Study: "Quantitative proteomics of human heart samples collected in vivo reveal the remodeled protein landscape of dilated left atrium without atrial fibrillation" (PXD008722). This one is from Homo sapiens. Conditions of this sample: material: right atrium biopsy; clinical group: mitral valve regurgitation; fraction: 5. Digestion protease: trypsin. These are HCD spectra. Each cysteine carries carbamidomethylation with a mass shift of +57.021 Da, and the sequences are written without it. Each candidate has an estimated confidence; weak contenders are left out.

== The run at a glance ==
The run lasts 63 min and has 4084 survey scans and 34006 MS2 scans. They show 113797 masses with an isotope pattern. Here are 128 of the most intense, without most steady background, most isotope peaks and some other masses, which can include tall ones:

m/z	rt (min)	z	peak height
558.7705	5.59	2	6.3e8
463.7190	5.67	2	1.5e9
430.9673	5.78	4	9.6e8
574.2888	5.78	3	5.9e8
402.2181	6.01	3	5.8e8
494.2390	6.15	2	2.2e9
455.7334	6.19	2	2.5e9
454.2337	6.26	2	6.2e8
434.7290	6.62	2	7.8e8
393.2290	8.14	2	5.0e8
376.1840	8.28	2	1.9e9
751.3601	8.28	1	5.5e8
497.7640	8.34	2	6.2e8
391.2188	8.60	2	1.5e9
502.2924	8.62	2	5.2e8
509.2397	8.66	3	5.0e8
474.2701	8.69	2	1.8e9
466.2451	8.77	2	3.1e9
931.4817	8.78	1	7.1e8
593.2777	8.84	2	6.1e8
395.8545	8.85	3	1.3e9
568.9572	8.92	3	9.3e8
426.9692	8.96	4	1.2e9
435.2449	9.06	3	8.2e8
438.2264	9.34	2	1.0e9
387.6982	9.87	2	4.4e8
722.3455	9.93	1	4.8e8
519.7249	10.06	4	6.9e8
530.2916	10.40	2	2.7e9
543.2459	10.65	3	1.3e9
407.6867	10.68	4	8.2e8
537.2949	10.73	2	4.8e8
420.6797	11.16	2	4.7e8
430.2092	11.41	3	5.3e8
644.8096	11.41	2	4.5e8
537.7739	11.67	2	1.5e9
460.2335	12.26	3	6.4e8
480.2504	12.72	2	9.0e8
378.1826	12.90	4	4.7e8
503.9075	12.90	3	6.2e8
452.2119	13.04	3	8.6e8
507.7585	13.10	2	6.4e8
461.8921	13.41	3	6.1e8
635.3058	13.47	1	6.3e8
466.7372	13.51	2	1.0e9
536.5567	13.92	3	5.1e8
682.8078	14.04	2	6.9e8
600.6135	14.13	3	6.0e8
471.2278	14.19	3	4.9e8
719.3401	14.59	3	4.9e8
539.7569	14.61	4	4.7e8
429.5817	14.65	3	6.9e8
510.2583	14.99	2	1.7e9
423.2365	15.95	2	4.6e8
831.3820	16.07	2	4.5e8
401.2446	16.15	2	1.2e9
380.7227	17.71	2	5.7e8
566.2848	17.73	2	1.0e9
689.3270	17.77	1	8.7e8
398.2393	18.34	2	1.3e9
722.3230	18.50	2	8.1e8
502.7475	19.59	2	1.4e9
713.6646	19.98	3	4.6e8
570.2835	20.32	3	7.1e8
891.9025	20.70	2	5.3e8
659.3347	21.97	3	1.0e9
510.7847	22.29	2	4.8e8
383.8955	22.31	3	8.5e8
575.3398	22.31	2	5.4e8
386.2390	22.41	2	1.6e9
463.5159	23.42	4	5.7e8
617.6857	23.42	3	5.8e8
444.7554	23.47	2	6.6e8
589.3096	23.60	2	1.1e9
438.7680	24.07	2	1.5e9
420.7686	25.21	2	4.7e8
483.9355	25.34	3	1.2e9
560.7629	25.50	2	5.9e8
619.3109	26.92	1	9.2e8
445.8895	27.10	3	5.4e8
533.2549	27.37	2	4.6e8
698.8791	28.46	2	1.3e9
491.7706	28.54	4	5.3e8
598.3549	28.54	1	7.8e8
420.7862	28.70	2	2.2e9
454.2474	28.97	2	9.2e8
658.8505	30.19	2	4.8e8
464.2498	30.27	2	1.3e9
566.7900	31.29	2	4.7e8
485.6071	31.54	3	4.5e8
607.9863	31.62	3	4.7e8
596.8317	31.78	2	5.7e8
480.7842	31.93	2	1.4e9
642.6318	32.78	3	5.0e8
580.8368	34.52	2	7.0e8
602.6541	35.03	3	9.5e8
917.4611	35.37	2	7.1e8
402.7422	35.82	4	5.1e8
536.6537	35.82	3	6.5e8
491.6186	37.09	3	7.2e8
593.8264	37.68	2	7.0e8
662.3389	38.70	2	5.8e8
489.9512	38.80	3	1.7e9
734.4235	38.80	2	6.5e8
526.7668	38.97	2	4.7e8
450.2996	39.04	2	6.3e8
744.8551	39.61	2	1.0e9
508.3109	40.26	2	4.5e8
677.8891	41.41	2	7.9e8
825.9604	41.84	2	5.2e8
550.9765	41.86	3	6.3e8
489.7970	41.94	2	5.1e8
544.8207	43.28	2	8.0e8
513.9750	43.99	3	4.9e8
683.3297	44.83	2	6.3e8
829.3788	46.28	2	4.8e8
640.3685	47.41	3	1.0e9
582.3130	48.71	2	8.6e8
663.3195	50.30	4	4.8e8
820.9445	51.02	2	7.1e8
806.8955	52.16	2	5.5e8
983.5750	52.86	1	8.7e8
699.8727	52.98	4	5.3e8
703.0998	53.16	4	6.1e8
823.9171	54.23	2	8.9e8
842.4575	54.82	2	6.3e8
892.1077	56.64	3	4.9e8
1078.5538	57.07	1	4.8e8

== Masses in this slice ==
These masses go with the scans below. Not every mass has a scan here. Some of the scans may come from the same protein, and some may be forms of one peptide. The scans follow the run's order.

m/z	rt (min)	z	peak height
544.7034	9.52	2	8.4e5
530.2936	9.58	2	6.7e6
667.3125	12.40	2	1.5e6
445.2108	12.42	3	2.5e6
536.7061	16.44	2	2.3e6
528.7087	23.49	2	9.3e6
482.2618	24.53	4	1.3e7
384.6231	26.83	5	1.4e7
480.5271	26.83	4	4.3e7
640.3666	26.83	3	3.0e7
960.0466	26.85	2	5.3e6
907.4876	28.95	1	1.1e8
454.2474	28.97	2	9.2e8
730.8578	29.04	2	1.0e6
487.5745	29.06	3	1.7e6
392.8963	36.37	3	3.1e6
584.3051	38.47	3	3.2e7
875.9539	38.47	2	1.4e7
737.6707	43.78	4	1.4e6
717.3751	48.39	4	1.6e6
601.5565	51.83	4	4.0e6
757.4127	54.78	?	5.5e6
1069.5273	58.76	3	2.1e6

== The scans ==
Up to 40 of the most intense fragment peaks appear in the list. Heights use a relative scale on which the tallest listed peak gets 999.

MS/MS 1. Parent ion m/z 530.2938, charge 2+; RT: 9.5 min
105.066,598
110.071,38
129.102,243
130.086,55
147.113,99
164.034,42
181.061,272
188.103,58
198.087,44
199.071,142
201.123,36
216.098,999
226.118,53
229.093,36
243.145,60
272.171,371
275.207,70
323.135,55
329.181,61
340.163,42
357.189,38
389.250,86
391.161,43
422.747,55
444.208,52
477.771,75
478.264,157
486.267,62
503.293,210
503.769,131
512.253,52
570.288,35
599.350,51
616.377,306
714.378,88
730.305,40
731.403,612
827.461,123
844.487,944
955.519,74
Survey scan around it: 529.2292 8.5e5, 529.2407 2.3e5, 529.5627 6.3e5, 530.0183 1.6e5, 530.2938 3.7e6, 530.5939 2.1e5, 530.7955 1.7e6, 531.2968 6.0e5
Ranked matches: {"SQLDINNKK": "very strong, 99%"}
Matched peaks: 129.10 (y1-H2O+), 130.09 (y1-NH3+), 147.11 (y1+), 188.10 (a2+), 198.09 (b2-H2O+), 199.07 (b2-NH3+), 216.10 (b2+), 229.09 (int(NN)), 243.15 (int(NK)), 275.21 (y2+), 329.18 (b3+), 357.19 (int(NNK)), 389.25 (y3+), 422.75 (y7++), 444.21 (b4+), 477.77 (y8-H2O++), 478.26 (y8-NH3++), 486.27 (y4-NH3+), 503.29 (y4+), 599.35 (y5-NH3+), 616.38 (y5+), 714.38 (y6-NH3+), 731.40 (y6+), 827.46 (y7-NH3+), 844.49 (y7+), 955.52 (y8-NH3+)

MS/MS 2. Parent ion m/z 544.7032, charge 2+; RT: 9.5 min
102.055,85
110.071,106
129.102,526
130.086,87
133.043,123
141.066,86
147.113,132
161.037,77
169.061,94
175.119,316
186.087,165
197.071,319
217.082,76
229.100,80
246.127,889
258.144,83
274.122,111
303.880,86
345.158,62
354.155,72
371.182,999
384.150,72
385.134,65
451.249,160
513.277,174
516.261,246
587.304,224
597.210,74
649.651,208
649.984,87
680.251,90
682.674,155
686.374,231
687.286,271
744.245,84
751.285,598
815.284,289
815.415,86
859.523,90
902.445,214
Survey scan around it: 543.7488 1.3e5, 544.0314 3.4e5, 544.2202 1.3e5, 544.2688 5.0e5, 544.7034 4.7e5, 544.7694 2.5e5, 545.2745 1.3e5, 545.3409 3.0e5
Ranked matches: {"CIAM(+15.99)CM(+15.99)DR": "very strong, 99%"}
Matched peaks: 133.04 (a1+), 175.12 (y1+), 246.13 (a2+), 274.12 (b2+), 345.16 (b3+), 597.21 (y4+), 680.25 (y5-CH4SO+), 744.25 (y5+), 751.29 (y6-CH4SO+), 815.28 (y6+)

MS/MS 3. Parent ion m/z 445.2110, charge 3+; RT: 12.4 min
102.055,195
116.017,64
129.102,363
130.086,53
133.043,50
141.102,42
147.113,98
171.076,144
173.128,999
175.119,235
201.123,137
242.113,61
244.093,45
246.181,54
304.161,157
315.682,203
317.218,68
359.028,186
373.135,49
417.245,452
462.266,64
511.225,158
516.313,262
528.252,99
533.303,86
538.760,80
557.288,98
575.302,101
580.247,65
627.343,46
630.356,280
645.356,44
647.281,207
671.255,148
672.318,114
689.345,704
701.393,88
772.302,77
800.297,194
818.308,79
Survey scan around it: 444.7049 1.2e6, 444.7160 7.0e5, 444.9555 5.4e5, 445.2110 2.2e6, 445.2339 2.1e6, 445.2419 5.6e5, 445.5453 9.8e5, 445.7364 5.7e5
Ranked matches: {"EQRDCEVIER": "very strong, 99%"}
Matched peaks: 102.06 (a1+), 133.04 (imm. C(cam)), 175.12 (y1+), 304.16 (y2+), 417.25 (y3+), 511.23 (b4-H2O+), 516.31 (y4+), 538.76 (y8++), 627.34 (y5-H2O+), 645.36 (y5+), 671.26 (b5-H2O+), 800.30 (b6-H2O+), 818.31 (b6+)

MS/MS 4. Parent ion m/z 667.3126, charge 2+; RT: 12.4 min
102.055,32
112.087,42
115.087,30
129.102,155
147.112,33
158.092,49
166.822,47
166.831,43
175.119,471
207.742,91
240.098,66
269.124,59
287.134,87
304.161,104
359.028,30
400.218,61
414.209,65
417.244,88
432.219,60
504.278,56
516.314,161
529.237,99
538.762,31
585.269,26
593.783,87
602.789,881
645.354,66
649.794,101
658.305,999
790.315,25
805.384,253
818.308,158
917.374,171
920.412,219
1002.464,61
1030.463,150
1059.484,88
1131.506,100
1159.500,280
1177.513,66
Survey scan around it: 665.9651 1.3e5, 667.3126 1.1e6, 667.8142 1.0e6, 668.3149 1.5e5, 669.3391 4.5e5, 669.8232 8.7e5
The same neutral mass as scan 3, at another charge and at about the same time. Shared peaks include that scan's b6+, y1+, y2+, y3+, y4+, y5+ and y8++.
Ranked matches: {"EQRDCEVIER": "very strong, 99%"}
Matched peaks: 102.06 (a1+), 112.09 (imm. R-NH3), 158.09 (y1-NH3+), 175.12 (y1+), 240.10 (b2-H2O+), 287.13 (y2-NH3+), 304.16 (y2+), 400.22 (y3-NH3+), 414.21 (b3+), 417.24 (y3+), 516.31 (y4+), 529.24 (b4+), 538.76 (y8++), 593.78 (y9-H2O++), 602.79 (y9++), 645.35 (y5+), 658.31 (prec-H2O++), 790.32 (a6+), 805.38 (y6+), 818.31 (b6+), 917.37 (b7+), 920.41 (y7+), 1002.46 (a8+), 1030.46 (b8+), 1059.48 (y8-NH3+), 1131.51 (a9+), 1159.50 (b9+)

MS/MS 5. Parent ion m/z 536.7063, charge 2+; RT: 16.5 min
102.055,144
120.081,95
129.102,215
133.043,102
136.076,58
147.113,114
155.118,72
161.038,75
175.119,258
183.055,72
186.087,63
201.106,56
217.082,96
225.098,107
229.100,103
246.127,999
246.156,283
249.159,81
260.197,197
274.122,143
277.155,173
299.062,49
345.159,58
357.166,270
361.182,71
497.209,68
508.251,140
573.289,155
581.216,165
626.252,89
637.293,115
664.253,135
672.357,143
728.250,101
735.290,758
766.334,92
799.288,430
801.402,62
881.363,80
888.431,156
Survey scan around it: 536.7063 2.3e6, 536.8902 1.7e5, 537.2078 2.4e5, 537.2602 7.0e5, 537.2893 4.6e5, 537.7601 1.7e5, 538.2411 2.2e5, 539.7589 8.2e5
Relative to scan 2, this peptide measures about 15.99 Da lighter. Recurring here: scan 2's b2+, b3+ and y1+. Moved by the same mass: scan 2's y4+ to 581.22, y5+ to 728.25, y6+ to 799.29.
Ranked matches: {"CIAM(+15.99)CMDR": "strong, 95%"}
Matched peaks: 133.04 (a1+), 175.12 (y1+), 246.13 (a2+), 274.12 (b2+), 345.16 (b3+), 581.22 (y4+), 664.25 (y5-CH4SO+), 728.25 (y5+), 735.29 (y6-CH4SO+), 799.29 (y6+)

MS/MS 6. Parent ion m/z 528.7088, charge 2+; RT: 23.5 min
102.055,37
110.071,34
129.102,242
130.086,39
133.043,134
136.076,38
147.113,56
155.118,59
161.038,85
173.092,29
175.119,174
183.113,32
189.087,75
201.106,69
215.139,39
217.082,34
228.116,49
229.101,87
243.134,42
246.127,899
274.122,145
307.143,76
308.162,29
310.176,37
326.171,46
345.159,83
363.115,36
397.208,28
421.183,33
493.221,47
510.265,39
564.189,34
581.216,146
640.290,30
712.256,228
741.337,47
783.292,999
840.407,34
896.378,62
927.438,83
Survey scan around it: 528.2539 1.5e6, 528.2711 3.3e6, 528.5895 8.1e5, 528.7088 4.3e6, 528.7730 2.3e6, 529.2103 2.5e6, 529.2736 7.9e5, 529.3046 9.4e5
Compared with scan 5, this peptide measures about 16.00 Da lighter. Recurring here: scan 5's b2+, b3+, y1+ and y4+. Shifted by that mass: that scan's y5+ to 712.26, y6+ to 783.29.
Ranked matches: {"CIAMCMDR": "very strong, 99%"}
Matched peaks: 133.04 (a1+), 175.12 (y1+), 246.13 (a2+), 274.12 (b2+), 345.16 (b3+), 363.12 (int(AMC)), 421.18 (y3+), 564.19 (y4-NH3+), 581.22 (y4+), 712.26 (y5+), 783.29 (y6+), 896.38 (y7+)
Likely also present: KSVTFWCK (2+), giving 147.11 (y1+), 307.14 (y2+), 493.22 (y3+), 640.29 (y4+), 741.34 (y5+), 840.41 (y6+), 927.44 (y7+)

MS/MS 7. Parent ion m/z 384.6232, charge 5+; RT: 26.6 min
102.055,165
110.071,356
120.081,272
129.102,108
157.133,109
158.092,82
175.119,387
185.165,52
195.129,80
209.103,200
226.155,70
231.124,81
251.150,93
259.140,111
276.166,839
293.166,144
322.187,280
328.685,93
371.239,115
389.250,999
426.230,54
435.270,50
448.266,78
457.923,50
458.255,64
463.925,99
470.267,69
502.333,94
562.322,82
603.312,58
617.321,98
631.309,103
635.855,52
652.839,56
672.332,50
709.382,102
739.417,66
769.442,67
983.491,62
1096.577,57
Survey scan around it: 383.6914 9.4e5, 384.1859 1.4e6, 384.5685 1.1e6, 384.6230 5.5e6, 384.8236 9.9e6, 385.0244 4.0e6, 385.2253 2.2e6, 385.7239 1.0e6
Ranked matches: {"LAHLSKHPKFEEILTR": "strong, 90%"}
Matched peaks: 102.06 (imm. E), 110.07 (imm. H), 120.08 (imm. F), 157.13 (a2+), 158.09 (y1-NH3+), 175.12 (y1+), 195.13 (y3++), 209.10 (int(AH)), 226.16 (int(PK)), 251.15 (int(HL)), 259.14 (y2-NH3+), 276.17 (y2+), 322.19 (b3+), 371.24 (y3-H2O+), 389.25 (y3+), 435.27 (b4+), 502.33 (y4+), 631.31 (int(PKFEE)), 635.86 (b11-H2O++), 709.38 (b12++), 769.44 (b7-H2O+)

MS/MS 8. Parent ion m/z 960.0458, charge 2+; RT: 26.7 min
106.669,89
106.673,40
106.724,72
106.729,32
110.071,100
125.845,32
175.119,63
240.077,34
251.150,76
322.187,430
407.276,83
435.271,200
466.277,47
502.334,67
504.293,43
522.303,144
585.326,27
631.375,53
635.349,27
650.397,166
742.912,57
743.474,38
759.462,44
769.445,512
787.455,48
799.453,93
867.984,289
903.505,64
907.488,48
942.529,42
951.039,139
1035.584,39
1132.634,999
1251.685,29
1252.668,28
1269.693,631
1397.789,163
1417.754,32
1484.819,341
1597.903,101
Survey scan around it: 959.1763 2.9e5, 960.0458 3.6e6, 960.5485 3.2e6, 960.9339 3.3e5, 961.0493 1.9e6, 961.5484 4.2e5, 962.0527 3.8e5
Same neutral mass as scan 7, at another charge and at about the same time. Shared peaks include that scan's b3+, b4+, y1+ and y4+.
Ranked matches: {"LAHLSKHPKFEEILTR": "very strong, 99%"}
Matched peaks: 110.07 (imm. H), 175.12 (y1+), 251.15 (int(HL)), 322.19 (b3+), 407.28 (a4+), 435.27 (b4+), 466.28 (int(HLSK)), 502.33 (y4+), 504.29 (b5-H2O+), 522.30 (b5+), 631.38 (y5+), 635.35 (y10++), 650.40 (b6+), 742.91 (y12++), 759.46 (a7+), 769.45 (b7-H2O+), 787.46 (b7+), 799.45 (y13++), 867.98 (y14++), 903.51 (y15++), 907.49 (y7+), 951.04 (prec-H2O++), 1035.58 (y8+), 1132.63 (y9+), 1251.69 (y10-H2O+), 1252.67 (y10-NH3+), 1269.69 (y10+), 1397.79 (y11+), 1417.75 (b12+), 1484.82 (y12+), 1597.90 (y13+)

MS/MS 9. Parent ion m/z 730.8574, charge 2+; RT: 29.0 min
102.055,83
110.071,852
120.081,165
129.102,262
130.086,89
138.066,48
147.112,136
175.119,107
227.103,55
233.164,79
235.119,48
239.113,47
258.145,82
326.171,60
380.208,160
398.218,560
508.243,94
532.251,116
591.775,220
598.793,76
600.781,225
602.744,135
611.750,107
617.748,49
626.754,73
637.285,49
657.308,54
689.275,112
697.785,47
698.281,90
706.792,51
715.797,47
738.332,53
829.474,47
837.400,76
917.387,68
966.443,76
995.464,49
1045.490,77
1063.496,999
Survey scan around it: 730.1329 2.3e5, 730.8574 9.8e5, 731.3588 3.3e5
Ranked matches: {"FLHPEVTETMEK": "very strong, 99%"}
Matched peaks: 102.06 (imm. E), 110.07 (imm. H), 120.08 (imm. F), 129.10 (y1-H2O+), 130.09 (y1-NH3+), 147.11 (y1+), 227.10 (int(PE)), 233.16 (a2+), 235.12 (int(HP)), 258.15 (y2-H2O+), 326.17 (int(PEV)), 380.21 (b3-H2O+), 398.22 (b3+), 508.24 (y4+), 532.25 (y9++), 591.78 (y10-H2O++), 600.78 (y10++), 637.29 (y5+), 657.31 (int(PEVTET)), 738.33 (y6+), 837.40 (y7+), 966.44 (y8+), 1045.49 (y9-H2O+), 1063.50 (y9+)

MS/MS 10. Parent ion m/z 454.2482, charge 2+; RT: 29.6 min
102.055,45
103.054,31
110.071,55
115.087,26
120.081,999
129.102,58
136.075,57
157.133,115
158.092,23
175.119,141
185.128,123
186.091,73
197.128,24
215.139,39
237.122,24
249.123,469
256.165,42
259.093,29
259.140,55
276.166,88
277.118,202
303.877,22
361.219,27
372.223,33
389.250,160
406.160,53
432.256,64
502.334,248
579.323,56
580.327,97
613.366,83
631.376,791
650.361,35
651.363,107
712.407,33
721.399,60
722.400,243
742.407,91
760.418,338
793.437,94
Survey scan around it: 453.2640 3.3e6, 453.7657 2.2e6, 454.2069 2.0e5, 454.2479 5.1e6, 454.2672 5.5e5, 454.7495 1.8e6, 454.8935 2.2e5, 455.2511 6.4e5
Compared with scan 8, this peptide measures about 1011.60 Da lighter. Recurring here: that scan's y1+, y4+ and y5+. Shifted by that mass: that scan's b12+ to 406.16 (b3+ here).
Ranked matches: {"FEEILTR": "very strong, 99%"}
Matched peaks: 102.06 (imm. E), 120.08 (imm. F), 158.09 (y1-NH3+), 175.12 (y1+), 197.13 (int(LT-H2O)), 215.14 (int(LT)), 249.12 (a2+), 259.09 (int(EE)), 259.14 (y2-NH3+), 276.17 (y2+), 277.12 (b2+), 372.22 (y3-NH3+), 389.25 (y3+), 406.16 (b3+), 502.33 (y4+), 613.37 (y5-H2O+), 631.38 (y5+), 742.41 (y6-H2O+), 760.42 (y6+)
Likely also present: LAAAFAVSR (2+), giving 185.13 (b2+), 256.17 (b3+), 361.22 (y3+), 432.26 (y4+), 579.32 (y5+), 650.36 (y6+), 721.40 (y7+)

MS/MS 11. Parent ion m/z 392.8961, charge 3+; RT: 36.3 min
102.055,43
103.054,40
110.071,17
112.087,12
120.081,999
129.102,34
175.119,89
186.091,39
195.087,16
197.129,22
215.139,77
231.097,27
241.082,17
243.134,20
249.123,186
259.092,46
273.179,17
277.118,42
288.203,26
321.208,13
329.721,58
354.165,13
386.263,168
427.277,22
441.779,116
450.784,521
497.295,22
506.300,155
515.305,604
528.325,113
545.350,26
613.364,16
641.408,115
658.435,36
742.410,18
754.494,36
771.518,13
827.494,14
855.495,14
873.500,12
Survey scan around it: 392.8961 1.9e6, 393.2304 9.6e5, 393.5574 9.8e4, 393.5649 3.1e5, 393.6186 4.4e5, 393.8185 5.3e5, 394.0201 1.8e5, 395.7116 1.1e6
Relative to scan 10, this peptide measures about 269.18 Da heavier. Shared peaks include that scan's b2+ and y1+. Shifted by that mass: scan 10's y2+ to 545.35 (y4+ here), y3+ to 658.44 (y5+ here), y4+ to 771.52 (y6+ here).
Ranked matches: {"FEEILTRLR": "very strong, 99%"}
Matched peaks: 102.06 (imm. E), 112.09 (imm. R-NH3), 120.08 (imm. F), 175.12 (y1+), 197.13 (int(LT-H2O)), 215.14 (int(LT)), 231.10 (int(EE-CO)), 241.08 (int(EE-H2O)), 243.13 (int(EI)), 249.12 (a2+), 259.09 (int(EE)), 273.18 (y4++), 277.12 (b2+), 288.20 (y2+), 321.21 (y5-NH3++), 329.72 (y5++), 386.26 (y6++), 427.28 (y3-NH3+), 441.78 (y7-H2O++), 450.78 (y7++), 506.30 (y8-H2O++), 515.31 (y8++), 528.33 (y4-NH3+), 545.35 (y4+), 641.41 (y5-NH3+), 658.44 (y5+), 754.49 (y6-NH3+), 771.52 (y6+)

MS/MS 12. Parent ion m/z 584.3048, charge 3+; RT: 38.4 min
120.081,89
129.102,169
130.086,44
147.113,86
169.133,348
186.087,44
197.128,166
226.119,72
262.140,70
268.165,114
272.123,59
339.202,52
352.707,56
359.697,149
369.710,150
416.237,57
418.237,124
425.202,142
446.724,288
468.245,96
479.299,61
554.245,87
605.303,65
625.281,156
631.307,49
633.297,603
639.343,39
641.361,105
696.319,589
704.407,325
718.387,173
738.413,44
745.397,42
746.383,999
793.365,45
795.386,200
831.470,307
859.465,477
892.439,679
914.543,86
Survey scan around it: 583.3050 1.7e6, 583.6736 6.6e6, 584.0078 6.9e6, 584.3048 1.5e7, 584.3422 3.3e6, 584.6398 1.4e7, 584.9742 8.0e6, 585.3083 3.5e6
Ranked matches: {"FAREEIIPVAAEYDK": "very strong, 99%"}
Matched peaks: 120.08 (imm. F), 129.10 (y1-H2O+), 130.09 (y1-NH3+), 147.11 (y1+), 169.13 (int(PV-CO)), 197.13 (int(PV)), 262.14 (y2+), 268.17 (int(PVA)), 272.12 (int(AAE)), 339.20 (int(PVAA)), 425.20 (y3+), 446.72 (y8++), 468.25 (int(PVAAE)), 554.25 (y4+), 605.30 (a5+), 625.28 (y5+), 631.31 (int(PVAAEY)), 633.30 (b5+), 696.32 (y6+), 718.39 (a6+), 746.38 (b6+), 795.39 (y7+), 831.47 (a7+), 859.47 (b7+), 892.44 (y8+)
Likely also present: GQDIKVPPPLPQFGKK (3+), giving 186.09 (b2+), 479.30 (y4+), 641.36 (b6+), 704.41 (y6+), 738.41 (b7+), 914.54 (y8+)

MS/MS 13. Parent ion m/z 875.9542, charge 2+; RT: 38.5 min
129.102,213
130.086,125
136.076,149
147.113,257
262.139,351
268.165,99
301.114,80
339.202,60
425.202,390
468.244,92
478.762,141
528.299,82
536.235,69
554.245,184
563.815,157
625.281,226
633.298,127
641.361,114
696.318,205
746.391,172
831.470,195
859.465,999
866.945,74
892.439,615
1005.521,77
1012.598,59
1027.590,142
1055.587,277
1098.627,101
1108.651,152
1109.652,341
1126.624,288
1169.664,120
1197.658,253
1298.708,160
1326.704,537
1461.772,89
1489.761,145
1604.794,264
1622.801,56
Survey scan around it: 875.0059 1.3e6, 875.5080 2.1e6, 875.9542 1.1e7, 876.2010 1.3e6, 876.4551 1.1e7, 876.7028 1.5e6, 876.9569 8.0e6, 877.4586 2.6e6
Same neutral mass as scan 12, in a different charge state and at about the same time. The peaks in common include scan 12's b7+, y1+, y2+, y3+, y4+, y5+, y6+ and y8+.
Ranked matches: {"FAREEIIPVAAEYDK": "very strong, 99%"}
Matched peaks: 129.10 (y1-H2O+), 130.09 (y1-NH3+), 136.08 (imm. Y), 147.11 (y1+), 262.14 (y2+), 268.17 (int(PVA)), 339.20 (int(PVAA)), 425.20 (y3+), 468.24 (int(PVAAE)), 478.76 (b8++), 528.30 (b9++), 536.24 (y4-H2O+), 554.25 (y4+), 563.82 (b10++), 625.28 (y5+), 633.30 (b5+), 696.32 (y6+), 831.47 (a7+), 859.47 (b7+), 866.95 (prec-H2O++), 892.44 (y8+), 1005.52 (y9+), 1027.59 (a9+), 1055.59 (b9+), 1098.63 (a10+), 1126.62 (b10+), 1169.66 (a11+), 1197.66 (b11+), 1298.71 (a12+), 1326.70 (b12+), 1461.77 (a13+), 1489.76 (b13+), 1604.79 (b14+)

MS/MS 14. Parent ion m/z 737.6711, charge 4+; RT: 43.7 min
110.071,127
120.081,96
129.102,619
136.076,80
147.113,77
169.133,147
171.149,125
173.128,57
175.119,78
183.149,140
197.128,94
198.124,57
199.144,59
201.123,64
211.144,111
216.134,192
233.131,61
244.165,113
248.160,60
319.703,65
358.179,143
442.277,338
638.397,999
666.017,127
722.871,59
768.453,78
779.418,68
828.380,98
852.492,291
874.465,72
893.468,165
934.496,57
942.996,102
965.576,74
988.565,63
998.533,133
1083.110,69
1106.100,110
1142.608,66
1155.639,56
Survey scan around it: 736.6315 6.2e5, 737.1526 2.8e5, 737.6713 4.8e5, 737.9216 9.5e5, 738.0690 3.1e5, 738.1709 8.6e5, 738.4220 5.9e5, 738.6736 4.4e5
Ranked matches: {"SKPIPIM(+15.99)PASPQKGHAVNLLDVPVPVAR": "strong, 90%"}
Matched peaks: 110.07 (imm. H), 169.13 (int(VP-CO)), 175.12 (y1+), 183.15 (int(PI-CO)), 197.13 (int(VP)), 198.12 (b2-H2O+), 211.14 (int(PI)), 216.13 (b2+), 319.70 (y6++), 358.18 (int(PIM(+15.99))), 442.28 (y4+), 638.40 (y6+), 852.49 (y8+), 965.58 (y9+), 1083.11 (y21++), 1106.10 (b21++), 1155.64 (b22++)

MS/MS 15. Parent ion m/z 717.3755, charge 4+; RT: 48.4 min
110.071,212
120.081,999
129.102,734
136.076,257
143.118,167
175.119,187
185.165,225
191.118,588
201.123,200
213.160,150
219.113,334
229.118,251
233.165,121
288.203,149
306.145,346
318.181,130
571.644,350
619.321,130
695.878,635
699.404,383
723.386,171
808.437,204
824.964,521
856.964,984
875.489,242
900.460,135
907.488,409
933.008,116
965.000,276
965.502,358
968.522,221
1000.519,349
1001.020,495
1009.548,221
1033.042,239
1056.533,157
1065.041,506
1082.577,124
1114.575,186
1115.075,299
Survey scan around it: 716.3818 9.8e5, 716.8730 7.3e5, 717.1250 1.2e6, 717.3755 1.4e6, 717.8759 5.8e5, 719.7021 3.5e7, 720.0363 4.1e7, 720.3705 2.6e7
Ranked matches: {"AFTGFIVEADTPGIQIGRKELNM(+15.99)GQR with an M+2 precursor": "strong, 90%"}
Matched peaks: 120.08 (imm. F), 175.12 (y1+), 185.17 (int(IV-CO)), 191.12 (a2+), 201.12 (int(VE-CO)), 213.16 (int(IV)), 219.11 (b2+), 229.12 (int(VE)), 306.15 (int(FTG)), 318.18 (int(GFI)), 571.64 (y15+++), 619.32 (b6-H2O+), 723.39 (y12++), 808.44 (y14++), 824.96 (y15-CH4SO++), 856.96 (y15++), 875.49 (y16-CH4SO++), 907.49 (y16++), 933.01 (y17-CH4SO++), 965.00 (y17++), 965.50 (y17++ 13C), 968.52 (y18-CH4SO++), 1000.52 (y18++), 1001.02 (y18++ 13C), 1033.04 (y19-CH4SO++), 1056.53 (y19-NH3++), 1065.04 (y19++), 1082.58 (y20-CH4SO++), 1114.58 (y20++), 1115.08 (y20++ 13C)

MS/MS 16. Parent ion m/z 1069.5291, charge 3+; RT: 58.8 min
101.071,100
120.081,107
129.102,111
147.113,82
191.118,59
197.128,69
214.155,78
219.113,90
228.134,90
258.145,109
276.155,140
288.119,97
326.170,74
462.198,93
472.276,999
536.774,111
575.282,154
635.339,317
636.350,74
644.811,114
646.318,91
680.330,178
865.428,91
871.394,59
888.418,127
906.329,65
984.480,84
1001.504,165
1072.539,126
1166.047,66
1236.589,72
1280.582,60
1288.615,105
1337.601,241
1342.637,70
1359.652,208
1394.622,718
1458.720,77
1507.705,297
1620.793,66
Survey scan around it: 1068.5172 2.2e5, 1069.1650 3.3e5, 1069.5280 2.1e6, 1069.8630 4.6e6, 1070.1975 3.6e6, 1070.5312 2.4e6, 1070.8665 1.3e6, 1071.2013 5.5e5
Ranked matches: {"AFAGDIANQLATDAVQILGGN(-17.03)GFNTEYPVEK": "very weak, 35%", "AFAGDIANQLATDAVQILGGNGFN(-17.03)TEYPVEK": "very weak, 35%", "other": "very weak, 30%"}
Too few site-determining ions to place the modification firmly.
Matched peaks (best match): 101.07 (imm. Q), 120.08 (imm. F), 129.10 (y1-H2O+), 147.11 (y1+), 191.12 (a2+), 197.13 (int(PV)), 219.11 (b2+), 228.13 (int(VQ)), 258.15 (y2-H2O+), 276.16 (y2+), 288.12 (int(ATD)), 326.17 (int(PVE)), 462.20 (b5+), 472.28 (y4+), 575.28 (b6+), 635.34 (y5+), 646.32 (b7+), 865.43 (y7+), 871.39 (b9-NH3+), 888.42 (b9+), 984.48 (b10-NH3+), 1001.50 (b10+), 1072.54 (b11+), 1280.58 (y11+), 1288.62 (b13+), 1337.60 (y12+), 1342.64 (b14-NH3+), 1359.65 (b14+), 1394.62 (y13+), 1458.72 (b15+), 1507.71 (y14+), 1620.79 (y15+)

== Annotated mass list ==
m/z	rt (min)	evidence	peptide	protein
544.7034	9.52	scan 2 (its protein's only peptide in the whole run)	CIAM(+15.99)CM(+15.99)DR	TIMM13 (rests on one peptide)
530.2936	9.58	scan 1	SQLDINNKK	DNM1L
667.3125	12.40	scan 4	EQRDCEVIER	DNM1L
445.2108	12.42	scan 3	EQRDCEVIER	DNM1L
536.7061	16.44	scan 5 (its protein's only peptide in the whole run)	CIAM(+15.99)CMDR	TIMM13 (rests on one peptide)
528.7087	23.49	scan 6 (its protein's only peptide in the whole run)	CIAMCMDR	TIMM13 (rests on one peptide)
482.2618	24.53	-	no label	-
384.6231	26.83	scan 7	LAHLSKHPKFEEILTR	CKM
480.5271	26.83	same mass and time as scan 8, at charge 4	LAHLSKHPKFEEILTR	CKM
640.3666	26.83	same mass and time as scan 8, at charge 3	LAHLSKHPKFEEILTR	CKM
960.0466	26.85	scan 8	LAHLSKHPKFEEILTR	CKM
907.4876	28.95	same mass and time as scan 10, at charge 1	FEEILTR	CKM
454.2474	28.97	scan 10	FEEILTR	CKM
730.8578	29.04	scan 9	FLHPEVTETMEK	UBL4A
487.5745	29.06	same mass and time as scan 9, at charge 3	FLHPEVTETMEK	UBL4A
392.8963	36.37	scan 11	FEEILTRLR	CKM
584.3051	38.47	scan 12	FAREEIIPVAAEYDK	ACADM
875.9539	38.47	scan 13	FAREEIIPVAAEYDK	ACADM
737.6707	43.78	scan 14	SKPIPIM(+15.99)PASPQKGHAVNLLDVPVPVAR	DNM1L
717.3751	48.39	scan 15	AFTGFIVEADTPGIQIGRKELNM(+15.99)GQR with an M+2 precursor	ACADM
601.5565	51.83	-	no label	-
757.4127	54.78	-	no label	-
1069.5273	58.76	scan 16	AFAGDIANQLATDAVQILGGN(-17.03)GFNTEYPVEK (only a guess)	ACADM, if the peptide is right

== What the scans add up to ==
- Scans 1, 3, 4 and 14: 3 peptides of Dynamin-1-like protein (DNM1L, O00429). These scans cover residues 248-256, 607-634 and 640-649 of its 736 residues.
- Scans 7, 8, 10 and 11: 3 peptides of Creatine kinase M-type (CKM, P06732). These scans cover residues 299-316 of its 381 residues.
- Scans 12, 13 and 15: 2 peptides of Medium-chain specific acyl-CoA dehydrogenase, mitochondrial (ACADM, P11310). These scans cover residues 55-69 and 218-243 of its 421 residues. Scan 16 may belong here too.